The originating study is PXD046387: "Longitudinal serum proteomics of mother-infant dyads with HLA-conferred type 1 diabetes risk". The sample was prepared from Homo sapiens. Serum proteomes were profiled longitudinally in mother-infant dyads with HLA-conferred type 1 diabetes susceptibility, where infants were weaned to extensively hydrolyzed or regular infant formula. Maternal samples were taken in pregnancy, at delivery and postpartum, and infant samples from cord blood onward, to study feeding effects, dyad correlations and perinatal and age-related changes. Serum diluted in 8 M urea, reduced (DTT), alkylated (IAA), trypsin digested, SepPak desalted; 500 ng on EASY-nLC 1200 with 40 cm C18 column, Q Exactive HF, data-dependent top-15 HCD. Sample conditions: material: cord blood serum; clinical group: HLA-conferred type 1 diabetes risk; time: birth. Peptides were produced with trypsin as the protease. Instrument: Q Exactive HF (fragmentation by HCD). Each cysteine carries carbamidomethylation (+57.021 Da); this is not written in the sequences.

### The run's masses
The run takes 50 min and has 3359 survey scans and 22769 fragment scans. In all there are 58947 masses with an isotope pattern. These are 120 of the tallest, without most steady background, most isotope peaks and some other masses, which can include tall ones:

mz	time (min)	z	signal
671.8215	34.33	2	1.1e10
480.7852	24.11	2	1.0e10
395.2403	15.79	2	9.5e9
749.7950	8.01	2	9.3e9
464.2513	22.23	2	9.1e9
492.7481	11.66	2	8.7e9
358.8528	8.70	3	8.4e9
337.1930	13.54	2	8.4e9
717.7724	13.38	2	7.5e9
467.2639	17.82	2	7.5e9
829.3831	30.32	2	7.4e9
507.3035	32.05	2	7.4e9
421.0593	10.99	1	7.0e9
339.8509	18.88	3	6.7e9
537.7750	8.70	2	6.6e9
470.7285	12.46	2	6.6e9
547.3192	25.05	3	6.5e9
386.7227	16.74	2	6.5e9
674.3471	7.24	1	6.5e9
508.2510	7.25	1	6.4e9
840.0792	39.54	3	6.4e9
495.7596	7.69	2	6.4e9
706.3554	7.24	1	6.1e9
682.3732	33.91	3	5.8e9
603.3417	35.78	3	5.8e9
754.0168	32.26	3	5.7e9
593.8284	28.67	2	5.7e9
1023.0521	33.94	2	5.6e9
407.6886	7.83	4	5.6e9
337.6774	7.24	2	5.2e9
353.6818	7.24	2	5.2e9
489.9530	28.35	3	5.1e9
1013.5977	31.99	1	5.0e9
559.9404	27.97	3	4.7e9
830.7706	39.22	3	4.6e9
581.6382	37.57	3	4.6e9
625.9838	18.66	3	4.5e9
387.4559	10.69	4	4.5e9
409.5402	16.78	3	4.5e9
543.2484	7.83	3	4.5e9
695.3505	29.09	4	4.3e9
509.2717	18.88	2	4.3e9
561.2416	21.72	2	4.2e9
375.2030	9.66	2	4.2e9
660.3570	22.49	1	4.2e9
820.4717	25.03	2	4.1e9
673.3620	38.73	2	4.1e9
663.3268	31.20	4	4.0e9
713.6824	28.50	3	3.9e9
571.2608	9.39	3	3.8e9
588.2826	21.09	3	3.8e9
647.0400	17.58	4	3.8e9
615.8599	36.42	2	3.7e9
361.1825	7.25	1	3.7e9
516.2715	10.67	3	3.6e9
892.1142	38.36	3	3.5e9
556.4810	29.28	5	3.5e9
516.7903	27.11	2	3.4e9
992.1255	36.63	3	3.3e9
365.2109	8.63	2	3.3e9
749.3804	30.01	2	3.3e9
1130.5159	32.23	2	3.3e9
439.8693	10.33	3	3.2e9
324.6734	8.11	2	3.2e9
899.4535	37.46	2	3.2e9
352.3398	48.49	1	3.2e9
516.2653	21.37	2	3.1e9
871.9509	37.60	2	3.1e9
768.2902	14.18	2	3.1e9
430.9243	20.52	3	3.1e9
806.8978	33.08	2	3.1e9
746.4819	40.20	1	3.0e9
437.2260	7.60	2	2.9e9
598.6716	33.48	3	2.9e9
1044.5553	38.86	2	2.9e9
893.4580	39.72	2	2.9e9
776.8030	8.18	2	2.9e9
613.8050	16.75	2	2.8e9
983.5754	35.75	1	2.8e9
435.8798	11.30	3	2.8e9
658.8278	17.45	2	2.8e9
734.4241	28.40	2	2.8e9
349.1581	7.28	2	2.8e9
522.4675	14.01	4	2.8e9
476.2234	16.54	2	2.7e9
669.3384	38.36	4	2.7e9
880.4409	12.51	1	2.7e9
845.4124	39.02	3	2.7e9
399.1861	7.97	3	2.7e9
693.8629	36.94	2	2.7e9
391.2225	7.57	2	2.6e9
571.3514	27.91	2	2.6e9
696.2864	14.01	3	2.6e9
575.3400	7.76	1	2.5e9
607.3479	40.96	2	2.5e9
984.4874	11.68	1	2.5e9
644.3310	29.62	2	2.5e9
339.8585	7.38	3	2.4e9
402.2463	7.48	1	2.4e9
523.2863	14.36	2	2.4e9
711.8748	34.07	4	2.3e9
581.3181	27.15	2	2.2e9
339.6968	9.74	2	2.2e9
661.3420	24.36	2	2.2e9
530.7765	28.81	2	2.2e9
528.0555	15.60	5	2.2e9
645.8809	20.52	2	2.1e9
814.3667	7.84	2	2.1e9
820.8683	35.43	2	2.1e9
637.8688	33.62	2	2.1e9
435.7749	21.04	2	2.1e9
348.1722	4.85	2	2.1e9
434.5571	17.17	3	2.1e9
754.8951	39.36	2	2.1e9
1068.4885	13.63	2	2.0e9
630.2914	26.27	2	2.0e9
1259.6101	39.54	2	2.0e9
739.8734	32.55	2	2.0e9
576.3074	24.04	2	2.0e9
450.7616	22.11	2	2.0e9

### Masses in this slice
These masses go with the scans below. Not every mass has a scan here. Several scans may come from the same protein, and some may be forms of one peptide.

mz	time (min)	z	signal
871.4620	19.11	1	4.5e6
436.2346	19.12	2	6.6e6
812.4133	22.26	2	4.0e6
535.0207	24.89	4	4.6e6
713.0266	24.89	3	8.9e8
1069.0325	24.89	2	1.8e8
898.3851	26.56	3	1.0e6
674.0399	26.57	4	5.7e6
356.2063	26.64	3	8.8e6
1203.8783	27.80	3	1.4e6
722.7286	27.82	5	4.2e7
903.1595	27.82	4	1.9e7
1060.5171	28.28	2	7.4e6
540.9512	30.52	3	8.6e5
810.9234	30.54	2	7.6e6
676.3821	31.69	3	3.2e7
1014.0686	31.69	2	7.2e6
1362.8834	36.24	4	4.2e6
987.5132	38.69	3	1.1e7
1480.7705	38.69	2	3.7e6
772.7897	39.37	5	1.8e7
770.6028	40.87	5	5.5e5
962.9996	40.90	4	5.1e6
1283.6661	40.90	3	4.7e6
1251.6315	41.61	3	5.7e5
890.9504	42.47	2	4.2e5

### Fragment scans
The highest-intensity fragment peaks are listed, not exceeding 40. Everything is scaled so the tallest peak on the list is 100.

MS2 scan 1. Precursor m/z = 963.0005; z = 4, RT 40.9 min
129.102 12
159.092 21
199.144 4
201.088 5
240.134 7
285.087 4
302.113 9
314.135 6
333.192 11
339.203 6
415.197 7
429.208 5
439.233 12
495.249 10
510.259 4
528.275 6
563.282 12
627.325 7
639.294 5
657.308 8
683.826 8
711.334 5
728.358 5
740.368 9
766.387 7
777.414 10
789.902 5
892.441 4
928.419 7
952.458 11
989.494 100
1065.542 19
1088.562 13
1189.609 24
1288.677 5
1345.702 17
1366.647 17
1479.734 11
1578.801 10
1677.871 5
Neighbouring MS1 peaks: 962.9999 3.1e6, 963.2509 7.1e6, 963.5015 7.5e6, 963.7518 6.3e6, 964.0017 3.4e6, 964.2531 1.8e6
What it could be: {"KYFPETWIWDLVVVNSAGVAEVGVTVPDTITEWK": "99%"}
Source protein: Alpha-2-macroglobulin (A2M, P01023)
Identified fragments: y1-H2O = 129.102, immonium W = 159.092, internal VV = 199.144, internal AE = 201.088, internal WD = 302.113, internal PDT = 314.135, y2 = 333.192, internal IWD = 415.197, b3 = 439.233, y8++ = 495.249, y4 = 563.282, internal PDTITE = 657.308, b10++ = 683.826, b11++ = 740.368, y6 = 777.414, b12++ = 789.902, y7 = 892.441, b7 = 952.458, y8 = 989.494, b8 = 1065.542, y9 = 1088.562, y10 = 1189.609, y11 = 1288.677, y12 = 1345.702, b10 = 1366.647, b11 = 1479.734, b12 = 1578.801, b13 = 1677.871

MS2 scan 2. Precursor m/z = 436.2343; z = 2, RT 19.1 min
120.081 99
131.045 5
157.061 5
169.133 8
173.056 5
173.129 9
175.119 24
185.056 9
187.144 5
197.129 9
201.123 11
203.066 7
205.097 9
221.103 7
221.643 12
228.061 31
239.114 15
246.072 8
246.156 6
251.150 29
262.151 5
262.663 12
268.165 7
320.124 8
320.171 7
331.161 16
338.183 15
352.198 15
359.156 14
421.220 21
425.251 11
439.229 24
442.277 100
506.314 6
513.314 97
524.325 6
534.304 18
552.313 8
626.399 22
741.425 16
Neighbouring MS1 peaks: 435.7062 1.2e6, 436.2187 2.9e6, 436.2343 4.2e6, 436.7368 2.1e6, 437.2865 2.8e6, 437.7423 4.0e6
What it could be: {"(carb)-SDIAPVAR": "90%"}
Source protein: Alpha-2-macroglobulin (A2M, P01023)
Identified fragments: b1 = 131.045, internal PV-CO = 169.133, y1 = 175.119, internal PV = 197.129, y4++ = 221.643, b2-H2O = 228.061, b2 = 246.072, y2 = 246.156, internal APV = 268.165, a3 = 331.161, b3 = 359.156, y4-NH3 = 425.251, y4 = 442.277, y5 = 513.314, y6 = 626.399, y7 = 741.425

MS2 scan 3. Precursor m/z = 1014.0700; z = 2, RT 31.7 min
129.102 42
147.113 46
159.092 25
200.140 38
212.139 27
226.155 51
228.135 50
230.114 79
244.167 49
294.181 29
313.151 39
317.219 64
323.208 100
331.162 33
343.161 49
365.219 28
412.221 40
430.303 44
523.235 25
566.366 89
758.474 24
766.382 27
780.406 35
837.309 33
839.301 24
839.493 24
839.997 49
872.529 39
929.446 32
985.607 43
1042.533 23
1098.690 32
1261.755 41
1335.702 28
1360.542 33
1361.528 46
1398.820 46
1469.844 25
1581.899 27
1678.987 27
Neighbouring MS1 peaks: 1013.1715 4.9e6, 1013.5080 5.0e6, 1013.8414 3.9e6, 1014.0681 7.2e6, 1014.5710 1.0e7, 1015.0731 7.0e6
What it could be: {"TQTVQAHYILNGGTLLGLK": "99%"}
Source protein: Alpha-2-macroglobulin (A2M, P01023)
Identified fragments: y1-H2O = 129.102, y1 = 147.113, internal VQ-CO = 200.140, internal VQ = 228.135, b2 = 230.114, b3-H2O = 313.151, y3 = 317.219, b3 = 331.162, b4-H2O = 412.221, y4 = 430.303, y8 = 758.474, b7 = 766.382, y16-H2O++ = 839.997, y9 = 872.529, b8 = 929.446, y10 = 985.607, b9 = 1042.533, y11 = 1098.690, y12 = 1261.755, y13 = 1398.820, y14 = 1469.844, y16-H2O = 1678.987

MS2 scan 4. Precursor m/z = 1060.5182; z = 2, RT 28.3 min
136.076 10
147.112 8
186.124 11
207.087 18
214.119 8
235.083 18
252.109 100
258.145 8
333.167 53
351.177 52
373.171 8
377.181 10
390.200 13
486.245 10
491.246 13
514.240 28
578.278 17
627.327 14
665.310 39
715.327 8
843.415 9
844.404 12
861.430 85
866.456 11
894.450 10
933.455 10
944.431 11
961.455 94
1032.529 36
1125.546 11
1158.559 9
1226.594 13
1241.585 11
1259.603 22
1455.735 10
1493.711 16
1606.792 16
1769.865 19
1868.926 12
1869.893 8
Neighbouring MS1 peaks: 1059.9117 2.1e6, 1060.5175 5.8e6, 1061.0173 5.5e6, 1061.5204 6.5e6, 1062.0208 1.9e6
What it could be: {"HNVYIN(-nh3)GITYTPVSSTNEK": "70%", "something unlisted": "30%"}
Source protein: Alpha-2-macroglobulin (A2M, P01023), if the peptide is right
Identified fragments: immonium Y = 136.076, y1 = 147.112, internal NV-CO = 186.124, internal NV = 214.119, b2-NH3 = 235.083, b2 = 252.109, y2-H2O = 258.145, b3-H2O = 333.167, b3 = 351.177, y3-NH3 = 373.171, internal NVY = 377.181, y3 = 390.200, a4 = 486.245, y4 = 491.246, b4 = 514.240, y5 = 578.278, b5 = 627.327, y6 = 665.310, y8-H2O = 843.415, y8-NH3 = 844.404, y8 = 861.430, a8 = 866.456, b8 = 894.450, y10 = 1125.546, b10 = 1158.559, y11 = 1226.594, b11-H2O = 1241.585, b11 = 1259.603, b13 = 1455.735, y14 = 1493.711, y15 = 1606.792, y16 = 1769.865, y17 = 1868.926

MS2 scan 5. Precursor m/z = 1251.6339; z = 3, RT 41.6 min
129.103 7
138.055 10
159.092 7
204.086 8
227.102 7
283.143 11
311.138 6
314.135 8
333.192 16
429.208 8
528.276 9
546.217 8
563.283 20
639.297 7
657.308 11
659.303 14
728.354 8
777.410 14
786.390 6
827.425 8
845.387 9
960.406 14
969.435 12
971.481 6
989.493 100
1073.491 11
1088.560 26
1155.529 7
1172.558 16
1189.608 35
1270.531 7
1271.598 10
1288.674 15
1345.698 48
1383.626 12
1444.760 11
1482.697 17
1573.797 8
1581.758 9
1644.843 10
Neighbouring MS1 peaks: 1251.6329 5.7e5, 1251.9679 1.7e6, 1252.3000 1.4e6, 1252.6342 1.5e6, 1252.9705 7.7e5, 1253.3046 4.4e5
Relative to scan 1, the neutral mass is about 96.09 Da lighter. Shared peaks include that scan's y2, y4, y6, y8, y9, y10, y11 and y12. Shifted by that mass: that scan's b8 to 969.435 (b7 here), b10 to 1270.531 (b9 here), b11 to 1383.626 (b10 here), b12 to 1482.697 (b11 here), b13 to 1581.758 (b12 here).
What it could be: {"YFPETW(diox)IWDLVVVNSAGVAEVGVTVPDTITEWK": "80%", "something unlisted": "20%"}
Source protein: Alpha-2-macroglobulin (A2M, P01023), if the peptide is right
Identified fragments: y1-H2O = 129.103, immonium W = 159.092, internal PE = 227.102, a2 = 283.143, b2 = 311.138, internal PDT = 314.135, y2 = 333.192, internal PETW(diox) = 546.217, y4 = 563.283, internal PDTITE = 657.308, internal PETW(diox)I = 659.303, y6 = 777.410, internal PETW(diox)IW = 845.387, b7 = 969.435, y8-H2O = 971.481, y8 = 989.493, y9 = 1088.560, y10 = 1189.608, b9 = 1270.531, y11 = 1288.674, y12 = 1345.698, b10 = 1383.626, y13 = 1444.760, b11 = 1482.697, y14 = 1573.797, b12 = 1581.758, y15 = 1644.843

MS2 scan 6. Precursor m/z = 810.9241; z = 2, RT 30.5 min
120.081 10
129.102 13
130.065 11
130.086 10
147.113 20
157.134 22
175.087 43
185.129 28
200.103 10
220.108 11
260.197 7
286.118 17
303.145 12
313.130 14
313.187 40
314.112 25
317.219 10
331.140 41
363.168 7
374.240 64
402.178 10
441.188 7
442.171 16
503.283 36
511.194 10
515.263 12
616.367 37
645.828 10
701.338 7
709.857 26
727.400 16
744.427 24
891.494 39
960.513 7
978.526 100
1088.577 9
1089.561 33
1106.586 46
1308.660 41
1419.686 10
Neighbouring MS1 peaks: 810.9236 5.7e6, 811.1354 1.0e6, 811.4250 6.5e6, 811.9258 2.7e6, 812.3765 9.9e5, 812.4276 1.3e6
What it could be: {"IAQW(ox)QSFQLEGGLK": "90%"}
Source protein: Alpha-2-macroglobulin (A2M, P01023)
Identified fragments: immonium F = 120.081, y1-H2O = 129.102, y1-NH3 = 130.086, y1 = 147.113, a2 = 157.134, b2 = 185.129, internal AQ = 200.103, y2 = 260.197, internal QW(ox)-CO = 303.145, b3 = 313.187, y3 = 317.219, internal QW(ox) = 331.140, internal QSF = 363.168, y4 = 374.240, internal AQW(ox) = 402.178, y5 = 503.283, b4 = 515.263, y6 = 616.367, y11-H2O++ = 645.828, y12-H2O++ = 709.857, y7-NH3 = 727.400, y7 = 744.427, y8 = 891.494, y9-H2O = 960.513, y9 = 978.526, y10-H2O = 1088.577, y10-NH3 = 1089.561, y10 = 1106.586, y11 = 1308.660, y12-NH3 = 1419.686

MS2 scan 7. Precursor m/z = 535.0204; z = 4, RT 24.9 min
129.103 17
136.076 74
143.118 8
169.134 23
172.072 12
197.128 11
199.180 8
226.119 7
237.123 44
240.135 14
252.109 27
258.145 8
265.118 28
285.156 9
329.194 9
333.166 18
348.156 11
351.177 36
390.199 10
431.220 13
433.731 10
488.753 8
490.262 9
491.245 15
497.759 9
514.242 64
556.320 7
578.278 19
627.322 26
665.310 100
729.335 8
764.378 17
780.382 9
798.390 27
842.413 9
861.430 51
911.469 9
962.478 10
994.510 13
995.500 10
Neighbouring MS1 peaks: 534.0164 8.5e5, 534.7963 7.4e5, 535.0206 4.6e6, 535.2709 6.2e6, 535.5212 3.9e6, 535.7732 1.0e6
What it could be: {"HNVYINGITYTPVSSTNEK": "99%"}
Source protein: Alpha-2-macroglobulin (A2M, P01023)
Identified fragments: y1-H2O = 129.103, immonium Y = 136.076, internal PV-CO = 169.134, internal NG = 172.072, internal PV = 197.128, y4-H2O++ = 237.123, b2 = 252.109, y2-H2O = 258.145, internal TY = 265.118, internal ING = 285.156, b3-H2O = 333.166, b3 = 351.177, y3 = 390.199, y8++ = 431.220, internal NVYI = 490.262, y4 = 491.245, b9-H2O++ = 497.759, b4 = 514.242, y5 = 578.278, b5 = 627.322, y6 = 665.310, y7 = 764.378, b7 = 798.390, y8 = 861.430, b8 = 911.469, y9 = 962.478, b9-H2O = 994.510, b9-NH3 = 995.500

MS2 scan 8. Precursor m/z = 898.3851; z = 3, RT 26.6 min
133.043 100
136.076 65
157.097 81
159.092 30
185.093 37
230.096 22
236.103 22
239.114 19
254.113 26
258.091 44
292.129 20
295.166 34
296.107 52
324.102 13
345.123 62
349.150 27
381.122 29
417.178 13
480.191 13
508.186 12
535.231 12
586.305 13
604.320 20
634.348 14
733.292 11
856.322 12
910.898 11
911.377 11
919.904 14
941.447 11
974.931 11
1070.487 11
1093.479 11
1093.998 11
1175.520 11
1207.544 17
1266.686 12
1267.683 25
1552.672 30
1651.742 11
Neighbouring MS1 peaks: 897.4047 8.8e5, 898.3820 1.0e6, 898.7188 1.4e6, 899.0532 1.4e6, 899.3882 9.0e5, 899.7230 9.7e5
What it could be: {"SPCYGYQWVSEEHEEAHHTAYL": "99%"}
Source protein: Alpha-2-macroglobulin (A2M, P01023)
Identified fragments: immonium C(cam) = 133.043, immonium Y = 136.076, a2 = 157.097, immonium W = 159.092, b2 = 185.093, internal PC-CO = 230.096, internal HT = 239.114, internal PC = 258.091, internal YQ = 292.129, y2 = 295.166, internal CY-CO = 296.107, internal CY = 324.102, b3 = 345.123, internal GYQ = 349.150, internal CYG = 381.122, a4 = 480.191, b4 = 508.186, internal GYQW = 535.231, y5-H2O = 586.305, y5 = 604.320, b7 = 856.322, y8 = 941.447, y16-NH3++ = 974.931, y9 = 1070.487, y18++ = 1093.479, y10 = 1207.544, y13 = 1552.672, y14 = 1651.742

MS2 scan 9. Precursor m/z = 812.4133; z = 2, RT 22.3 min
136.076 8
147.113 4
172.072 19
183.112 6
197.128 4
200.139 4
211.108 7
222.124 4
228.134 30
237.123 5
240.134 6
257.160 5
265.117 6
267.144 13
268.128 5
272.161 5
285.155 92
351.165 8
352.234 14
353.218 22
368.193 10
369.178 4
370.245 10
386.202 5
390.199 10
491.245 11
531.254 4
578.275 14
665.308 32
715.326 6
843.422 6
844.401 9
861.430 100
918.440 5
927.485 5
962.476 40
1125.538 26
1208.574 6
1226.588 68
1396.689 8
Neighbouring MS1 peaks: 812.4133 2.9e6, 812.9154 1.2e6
Compared with scan 7, the neutral mass is about 513.24 Da lighter. Recurring here: scan 7's y3, y4, y5, y6, y8 and y9. Moved by the same mass: that scan's b7 to 285.155 (b3 here).
What it could be: {"INGITYTPVSSTNEK": "99%"}
Source protein: Alpha-2-macroglobulin (A2M, P01023)
Identified fragments: immonium Y = 136.076, y1 = 147.113, internal NG = 172.072, internal PV = 197.128, a2 = 200.139, b2-NH3 = 211.108, b2 = 228.134, internal TY-CO = 237.123, a3 = 257.160, internal TY = 265.117, b3-H2O = 267.144, b3-NH3 = 268.128, internal GIT = 272.161, b3 = 285.155, internal NGIT = 386.202, y3 = 390.199, y4 = 491.245, y5 = 578.275, y6 = 665.308, b8-NH3 = 843.422, y8-NH3 = 844.401, y8 = 861.430, y9 = 962.476, y10 = 1125.538, y11-H2O = 1208.574, y11 = 1226.588, y13 = 1396.689

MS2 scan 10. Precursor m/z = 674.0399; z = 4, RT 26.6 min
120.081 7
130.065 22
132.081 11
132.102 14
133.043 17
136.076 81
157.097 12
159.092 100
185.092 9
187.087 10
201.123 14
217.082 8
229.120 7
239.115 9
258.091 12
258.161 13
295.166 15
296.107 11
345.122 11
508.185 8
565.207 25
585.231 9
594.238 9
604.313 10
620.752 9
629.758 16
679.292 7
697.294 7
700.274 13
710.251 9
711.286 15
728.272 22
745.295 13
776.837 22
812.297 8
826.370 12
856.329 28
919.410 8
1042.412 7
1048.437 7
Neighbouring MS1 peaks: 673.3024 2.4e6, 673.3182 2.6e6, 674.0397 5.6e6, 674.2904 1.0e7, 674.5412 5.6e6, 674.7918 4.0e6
The same neutral mass as scan 8, in a different charge state and at about the same time. Shared peaks include that scan's b2, b3, b4, b7, y2 and y5.
What it could be: {"SPCYGYQWVSEEHEEAHHTAYL": "98%"}
Source protein: Alpha-2-macroglobulin (A2M, P01023)
Identified fragments: y1 = 132.102, immonium C(cam) = 133.043, immonium Y = 136.076, a2 = 157.097, immonium W = 159.092, b2 = 185.092, internal SE = 217.082, internal HT = 239.115, internal PC = 258.091, y2 = 295.166, b3 = 345.122, b4 = 508.185, b5 = 565.207, y5 = 604.313, a6 = 700.274, b6 = 728.272, y13++ = 776.837, y14++ = 826.370, b7 = 856.329, y15++ = 919.410, b8 = 1042.412

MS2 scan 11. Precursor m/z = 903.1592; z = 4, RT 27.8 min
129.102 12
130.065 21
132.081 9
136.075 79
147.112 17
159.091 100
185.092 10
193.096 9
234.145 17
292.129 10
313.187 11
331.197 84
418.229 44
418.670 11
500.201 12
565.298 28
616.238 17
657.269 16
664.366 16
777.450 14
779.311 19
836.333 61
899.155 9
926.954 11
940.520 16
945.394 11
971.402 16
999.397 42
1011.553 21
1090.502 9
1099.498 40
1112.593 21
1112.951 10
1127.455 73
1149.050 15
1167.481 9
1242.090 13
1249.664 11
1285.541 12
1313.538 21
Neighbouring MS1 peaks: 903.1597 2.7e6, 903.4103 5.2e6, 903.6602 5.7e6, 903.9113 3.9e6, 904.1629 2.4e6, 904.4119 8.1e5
What it could be: {"DRSPCYGYQWVSEEHEEAHHTAYLVFSPSK": "99%"}
Source protein: Alpha-2-macroglobulin (A2M, P01023)
Identified fragments: y1-H2O = 129.102, immonium Y = 136.075, y1 = 147.112, immonium W = 159.091, internal SP = 185.092, y2 = 234.145, internal YQ = 292.129, y3-H2O = 313.187, y3 = 331.197, y4 = 418.229, b7++ = 418.670, b8++ = 500.201, y5 = 565.298, b10++ = 657.269, y6 = 664.366, y7 = 777.450, b6 = 779.311, b7 = 836.333, y16++ = 926.954, y8 = 940.520, a8 = 971.402, b8 = 999.397, y9 = 1011.553, y19-H2O++ = 1090.502, y19++ = 1099.498, y10 = 1112.593, b9 = 1127.455, y20++ = 1149.050, y21++ = 1242.090, y11 = 1249.664, a10 = 1285.541, b10 = 1313.538

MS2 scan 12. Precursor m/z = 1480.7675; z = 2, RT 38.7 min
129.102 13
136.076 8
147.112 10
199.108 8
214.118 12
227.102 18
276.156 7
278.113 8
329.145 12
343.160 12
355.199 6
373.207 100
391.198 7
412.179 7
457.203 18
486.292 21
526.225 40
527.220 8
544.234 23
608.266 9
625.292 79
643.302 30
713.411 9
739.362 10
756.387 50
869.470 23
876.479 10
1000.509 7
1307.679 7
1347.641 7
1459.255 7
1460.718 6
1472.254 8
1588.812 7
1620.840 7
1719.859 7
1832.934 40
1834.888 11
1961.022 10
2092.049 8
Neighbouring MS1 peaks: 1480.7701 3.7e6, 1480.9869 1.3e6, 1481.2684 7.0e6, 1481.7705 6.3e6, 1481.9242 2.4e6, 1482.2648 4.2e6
What it could be: {"(carb)-AVDQSVLLMKPDAELSASSVYNLLPEK": "90%"}
Source protein: Alpha-2-macroglobulin (A2M, P01023)
Identified fragments: y1-H2O = 129.102, immonium Y = 136.076, y1 = 147.112, internal PE-CO = 199.108, b2 = 214.118, internal PE = 227.102, y2 = 276.156, internal YN = 278.113, b3 = 329.145, internal VDQ = 343.160, y3-H2O = 355.199, y3 = 373.207, internal YNL = 391.198, b4 = 457.203, y4 = 486.292, b5-H2O = 526.225, b5 = 544.234, b6-H2O = 625.292, b6 = 643.302, y6 = 713.411, b7-NH3 = 739.362, b7 = 756.387, b8 = 869.470, y7 = 876.479, b9 = 1000.509, y12 = 1307.679, precursor-NH3++ = 1472.254, y15 = 1620.840, y17 = 1832.934, y18 = 1961.022, y19 = 2092.049

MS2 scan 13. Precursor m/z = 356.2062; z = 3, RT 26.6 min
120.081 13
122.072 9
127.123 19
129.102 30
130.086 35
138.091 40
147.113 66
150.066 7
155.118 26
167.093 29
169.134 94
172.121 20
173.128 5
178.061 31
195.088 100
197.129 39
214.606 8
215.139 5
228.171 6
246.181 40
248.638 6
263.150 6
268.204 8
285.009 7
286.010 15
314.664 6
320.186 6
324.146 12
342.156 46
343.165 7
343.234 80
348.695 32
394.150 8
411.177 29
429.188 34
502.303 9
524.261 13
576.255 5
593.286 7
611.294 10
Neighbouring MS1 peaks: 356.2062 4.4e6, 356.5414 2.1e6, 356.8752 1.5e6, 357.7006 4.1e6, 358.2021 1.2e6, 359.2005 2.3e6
What it could be: {"GHFSIS(-h2o)IPVK": "75%", "GHFS(-h2o)ISIPVK": "10%", "something unlisted": "15%"}
Source protein: Alpha-2-macroglobulin (A2M, P01023)
Identified fragments for the first candidate: immonium F = 120.081, y1-H2O = 129.102, y1-NH3 = 130.086, y1 = 147.113, a2 = 167.093, internal PV-CO = 169.134, y3++ = 172.121, b2 = 195.088, internal PV = 197.129, y2-H2O = 228.171, y2 = 246.181, b3-H2O = 324.146, b3 = 342.156, y3 = 343.234, b4-H2O = 411.177, b4 = 429.188, b5-H2O = 524.261, b6-H2O = 593.286, b6 = 611.294

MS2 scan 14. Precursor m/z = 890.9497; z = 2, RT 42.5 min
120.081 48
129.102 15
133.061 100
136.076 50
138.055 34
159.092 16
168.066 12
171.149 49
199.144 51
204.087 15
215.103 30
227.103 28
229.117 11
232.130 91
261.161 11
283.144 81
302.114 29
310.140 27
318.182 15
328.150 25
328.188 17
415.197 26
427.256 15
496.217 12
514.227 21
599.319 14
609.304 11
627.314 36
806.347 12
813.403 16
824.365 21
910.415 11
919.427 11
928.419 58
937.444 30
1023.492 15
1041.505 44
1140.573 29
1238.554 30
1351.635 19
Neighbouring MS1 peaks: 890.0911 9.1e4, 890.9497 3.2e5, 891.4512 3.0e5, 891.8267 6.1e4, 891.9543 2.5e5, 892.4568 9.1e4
What it could be: {"YFPETWIWDLVVVN": "90%"}
Source protein: Alpha-2-macroglobulin (A2M, P01023)
Identified fragments: immonium F = 120.081, y1 = 133.061, immonium Y = 136.076, immonium W = 159.092, internal VV-CO = 171.149, internal VV = 199.144, y2-NH3 = 215.103, internal PE = 227.103, internal DL = 229.117, y2 = 232.130, a2 = 283.144, internal WD = 302.114, internal PET-H2O = 310.140, internal PET = 328.150, internal DLV = 328.188, internal IWD = 415.197, internal DLVV = 427.256, internal PETW = 514.227, internal PETWI = 627.314, b6-H2O = 806.347, b6 = 824.365, b7 = 937.444, b9 = 1238.554, b10 = 1351.635

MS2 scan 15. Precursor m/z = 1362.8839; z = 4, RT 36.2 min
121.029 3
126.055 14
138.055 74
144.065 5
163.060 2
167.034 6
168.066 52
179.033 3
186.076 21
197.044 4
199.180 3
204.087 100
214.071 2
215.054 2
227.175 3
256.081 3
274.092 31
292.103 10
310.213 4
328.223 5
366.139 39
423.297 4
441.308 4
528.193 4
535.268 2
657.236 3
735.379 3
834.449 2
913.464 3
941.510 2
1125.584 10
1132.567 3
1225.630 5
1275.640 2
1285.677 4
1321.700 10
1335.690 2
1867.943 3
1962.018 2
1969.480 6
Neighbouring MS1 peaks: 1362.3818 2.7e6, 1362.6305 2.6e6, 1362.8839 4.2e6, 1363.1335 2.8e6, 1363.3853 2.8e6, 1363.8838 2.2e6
What it could be: {"IITILEEEMNVSVCGLYTYGKPVPGHVTVSICR carrying about 1712 Da of N-glycan of unsettled composition, taking the precursor as the M+2 isotope peak": "90%"}
Source protein: Alpha-2-macroglobulin (A2M, P01023)
Identified fragments: oxonium HexNAc fragment = 138.055, oxonium HexNAc fragment = 144.065, oxonium HexNAc-2H2O = 168.066, oxonium HexNAc-H2O = 186.076, a2 = 199.180, oxonium HexNAc = 204.087, b2 = 227.175, b3-H2O = 310.213, b3 = 328.223, oxonium HexHexNAc = 366.139, b4-H2O = 423.297, b4 = 441.308, oxonium Hex2HexNAc = 528.193, y4 = 535.268, y6 = 735.379, y7 = 834.449, b8 = 941.510, y10 = 1125.584, y20++ = 1132.567, y22++ = 1225.630, b11 = 1285.677, y12 = 1321.700, Y0++ = 1867.943, Y1++ = 1969.480

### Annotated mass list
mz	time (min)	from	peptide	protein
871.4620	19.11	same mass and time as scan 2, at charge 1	(carb)-SDIAPVAR	A2M
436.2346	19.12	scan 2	(carb)-SDIAPVAR	A2M
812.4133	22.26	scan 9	INGITYTPVSSTNEK	A2M
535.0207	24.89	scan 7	HNVYINGITYTPVSSTNEK	A2M
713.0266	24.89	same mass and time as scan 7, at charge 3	HNVYINGITYTPVSSTNEK	A2M
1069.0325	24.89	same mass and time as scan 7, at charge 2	HNVYINGITYTPVSSTNEK	A2M
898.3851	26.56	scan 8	SPCYGYQWVSEEHEEAHHTAYL	A2M
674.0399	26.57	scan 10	SPCYGYQWVSEEHEEAHHTAYL	A2M
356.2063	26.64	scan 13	GHFSIS(-h2o)IPVK (site uncertain)	A2M
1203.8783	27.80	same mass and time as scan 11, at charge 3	DRSPCYGYQWVSEEHEEAHHTAYLVFSPSK	A2M
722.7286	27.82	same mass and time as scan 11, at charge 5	DRSPCYGYQWVSEEHEEAHHTAYLVFSPSK	A2M
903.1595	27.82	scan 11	DRSPCYGYQWVSEEHEEAHHTAYLVFSPSK	A2M
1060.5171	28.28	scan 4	HNVYIN(-nh3)GITYTPVSSTNEK (uncertain)	A2M, if the peptide is right
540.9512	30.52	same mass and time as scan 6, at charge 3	IAQW(ox)QSFQLEGGLK	A2M
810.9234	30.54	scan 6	IAQW(ox)QSFQLEGGLK	A2M
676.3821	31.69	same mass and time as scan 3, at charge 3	TQTVQAHYILNGGTLLGLK	A2M
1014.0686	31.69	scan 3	TQTVQAHYILNGGTLLGLK	A2M
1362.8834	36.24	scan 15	IITILEEEMNVSVCGLYTYGKPVPGHVTVSICR with an N-glycan of about 1712 Da, composition not settled, taking the precursor as the M+2 isotope peak	A2M
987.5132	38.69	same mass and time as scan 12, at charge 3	(carb)-AVDQSVLLMKPDAELSASSVYNLLPEK	A2M
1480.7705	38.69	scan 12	(carb)-AVDQSVLLMKPDAELSASSVYNLLPEK	A2M
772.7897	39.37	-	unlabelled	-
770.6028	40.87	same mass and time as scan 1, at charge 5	KYFPETWIWDLVVVNSAGVAEVGVTVPDTITEWK	A2M
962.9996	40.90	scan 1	KYFPETWIWDLVVVNSAGVAEVGVTVPDTITEWK	A2M
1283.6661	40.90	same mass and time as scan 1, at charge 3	KYFPETWIWDLVVVNSAGVAEVGVTVPDTITEWK	A2M
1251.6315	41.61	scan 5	YFPETW(diox)IWDLVVVNSAGVAEVGVTVPDTITEWK (uncertain)	A2M, if the peptide is right
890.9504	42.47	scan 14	YFPETWIWDLVVVN	A2M

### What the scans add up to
- Scans 1, 2, 3, 6, 7, 8, 9, 10, 11, 12, 13, 14 and 15: 12 peptides of Alpha-2-macroglobulin (A2M, P01023). These scans cover residues 175-188, 238-270, 427-456, 473-491, 522-539, 599-625, 646-664 and 733-766 of its 1474 residues. Scans 4 and 5 may belong here too.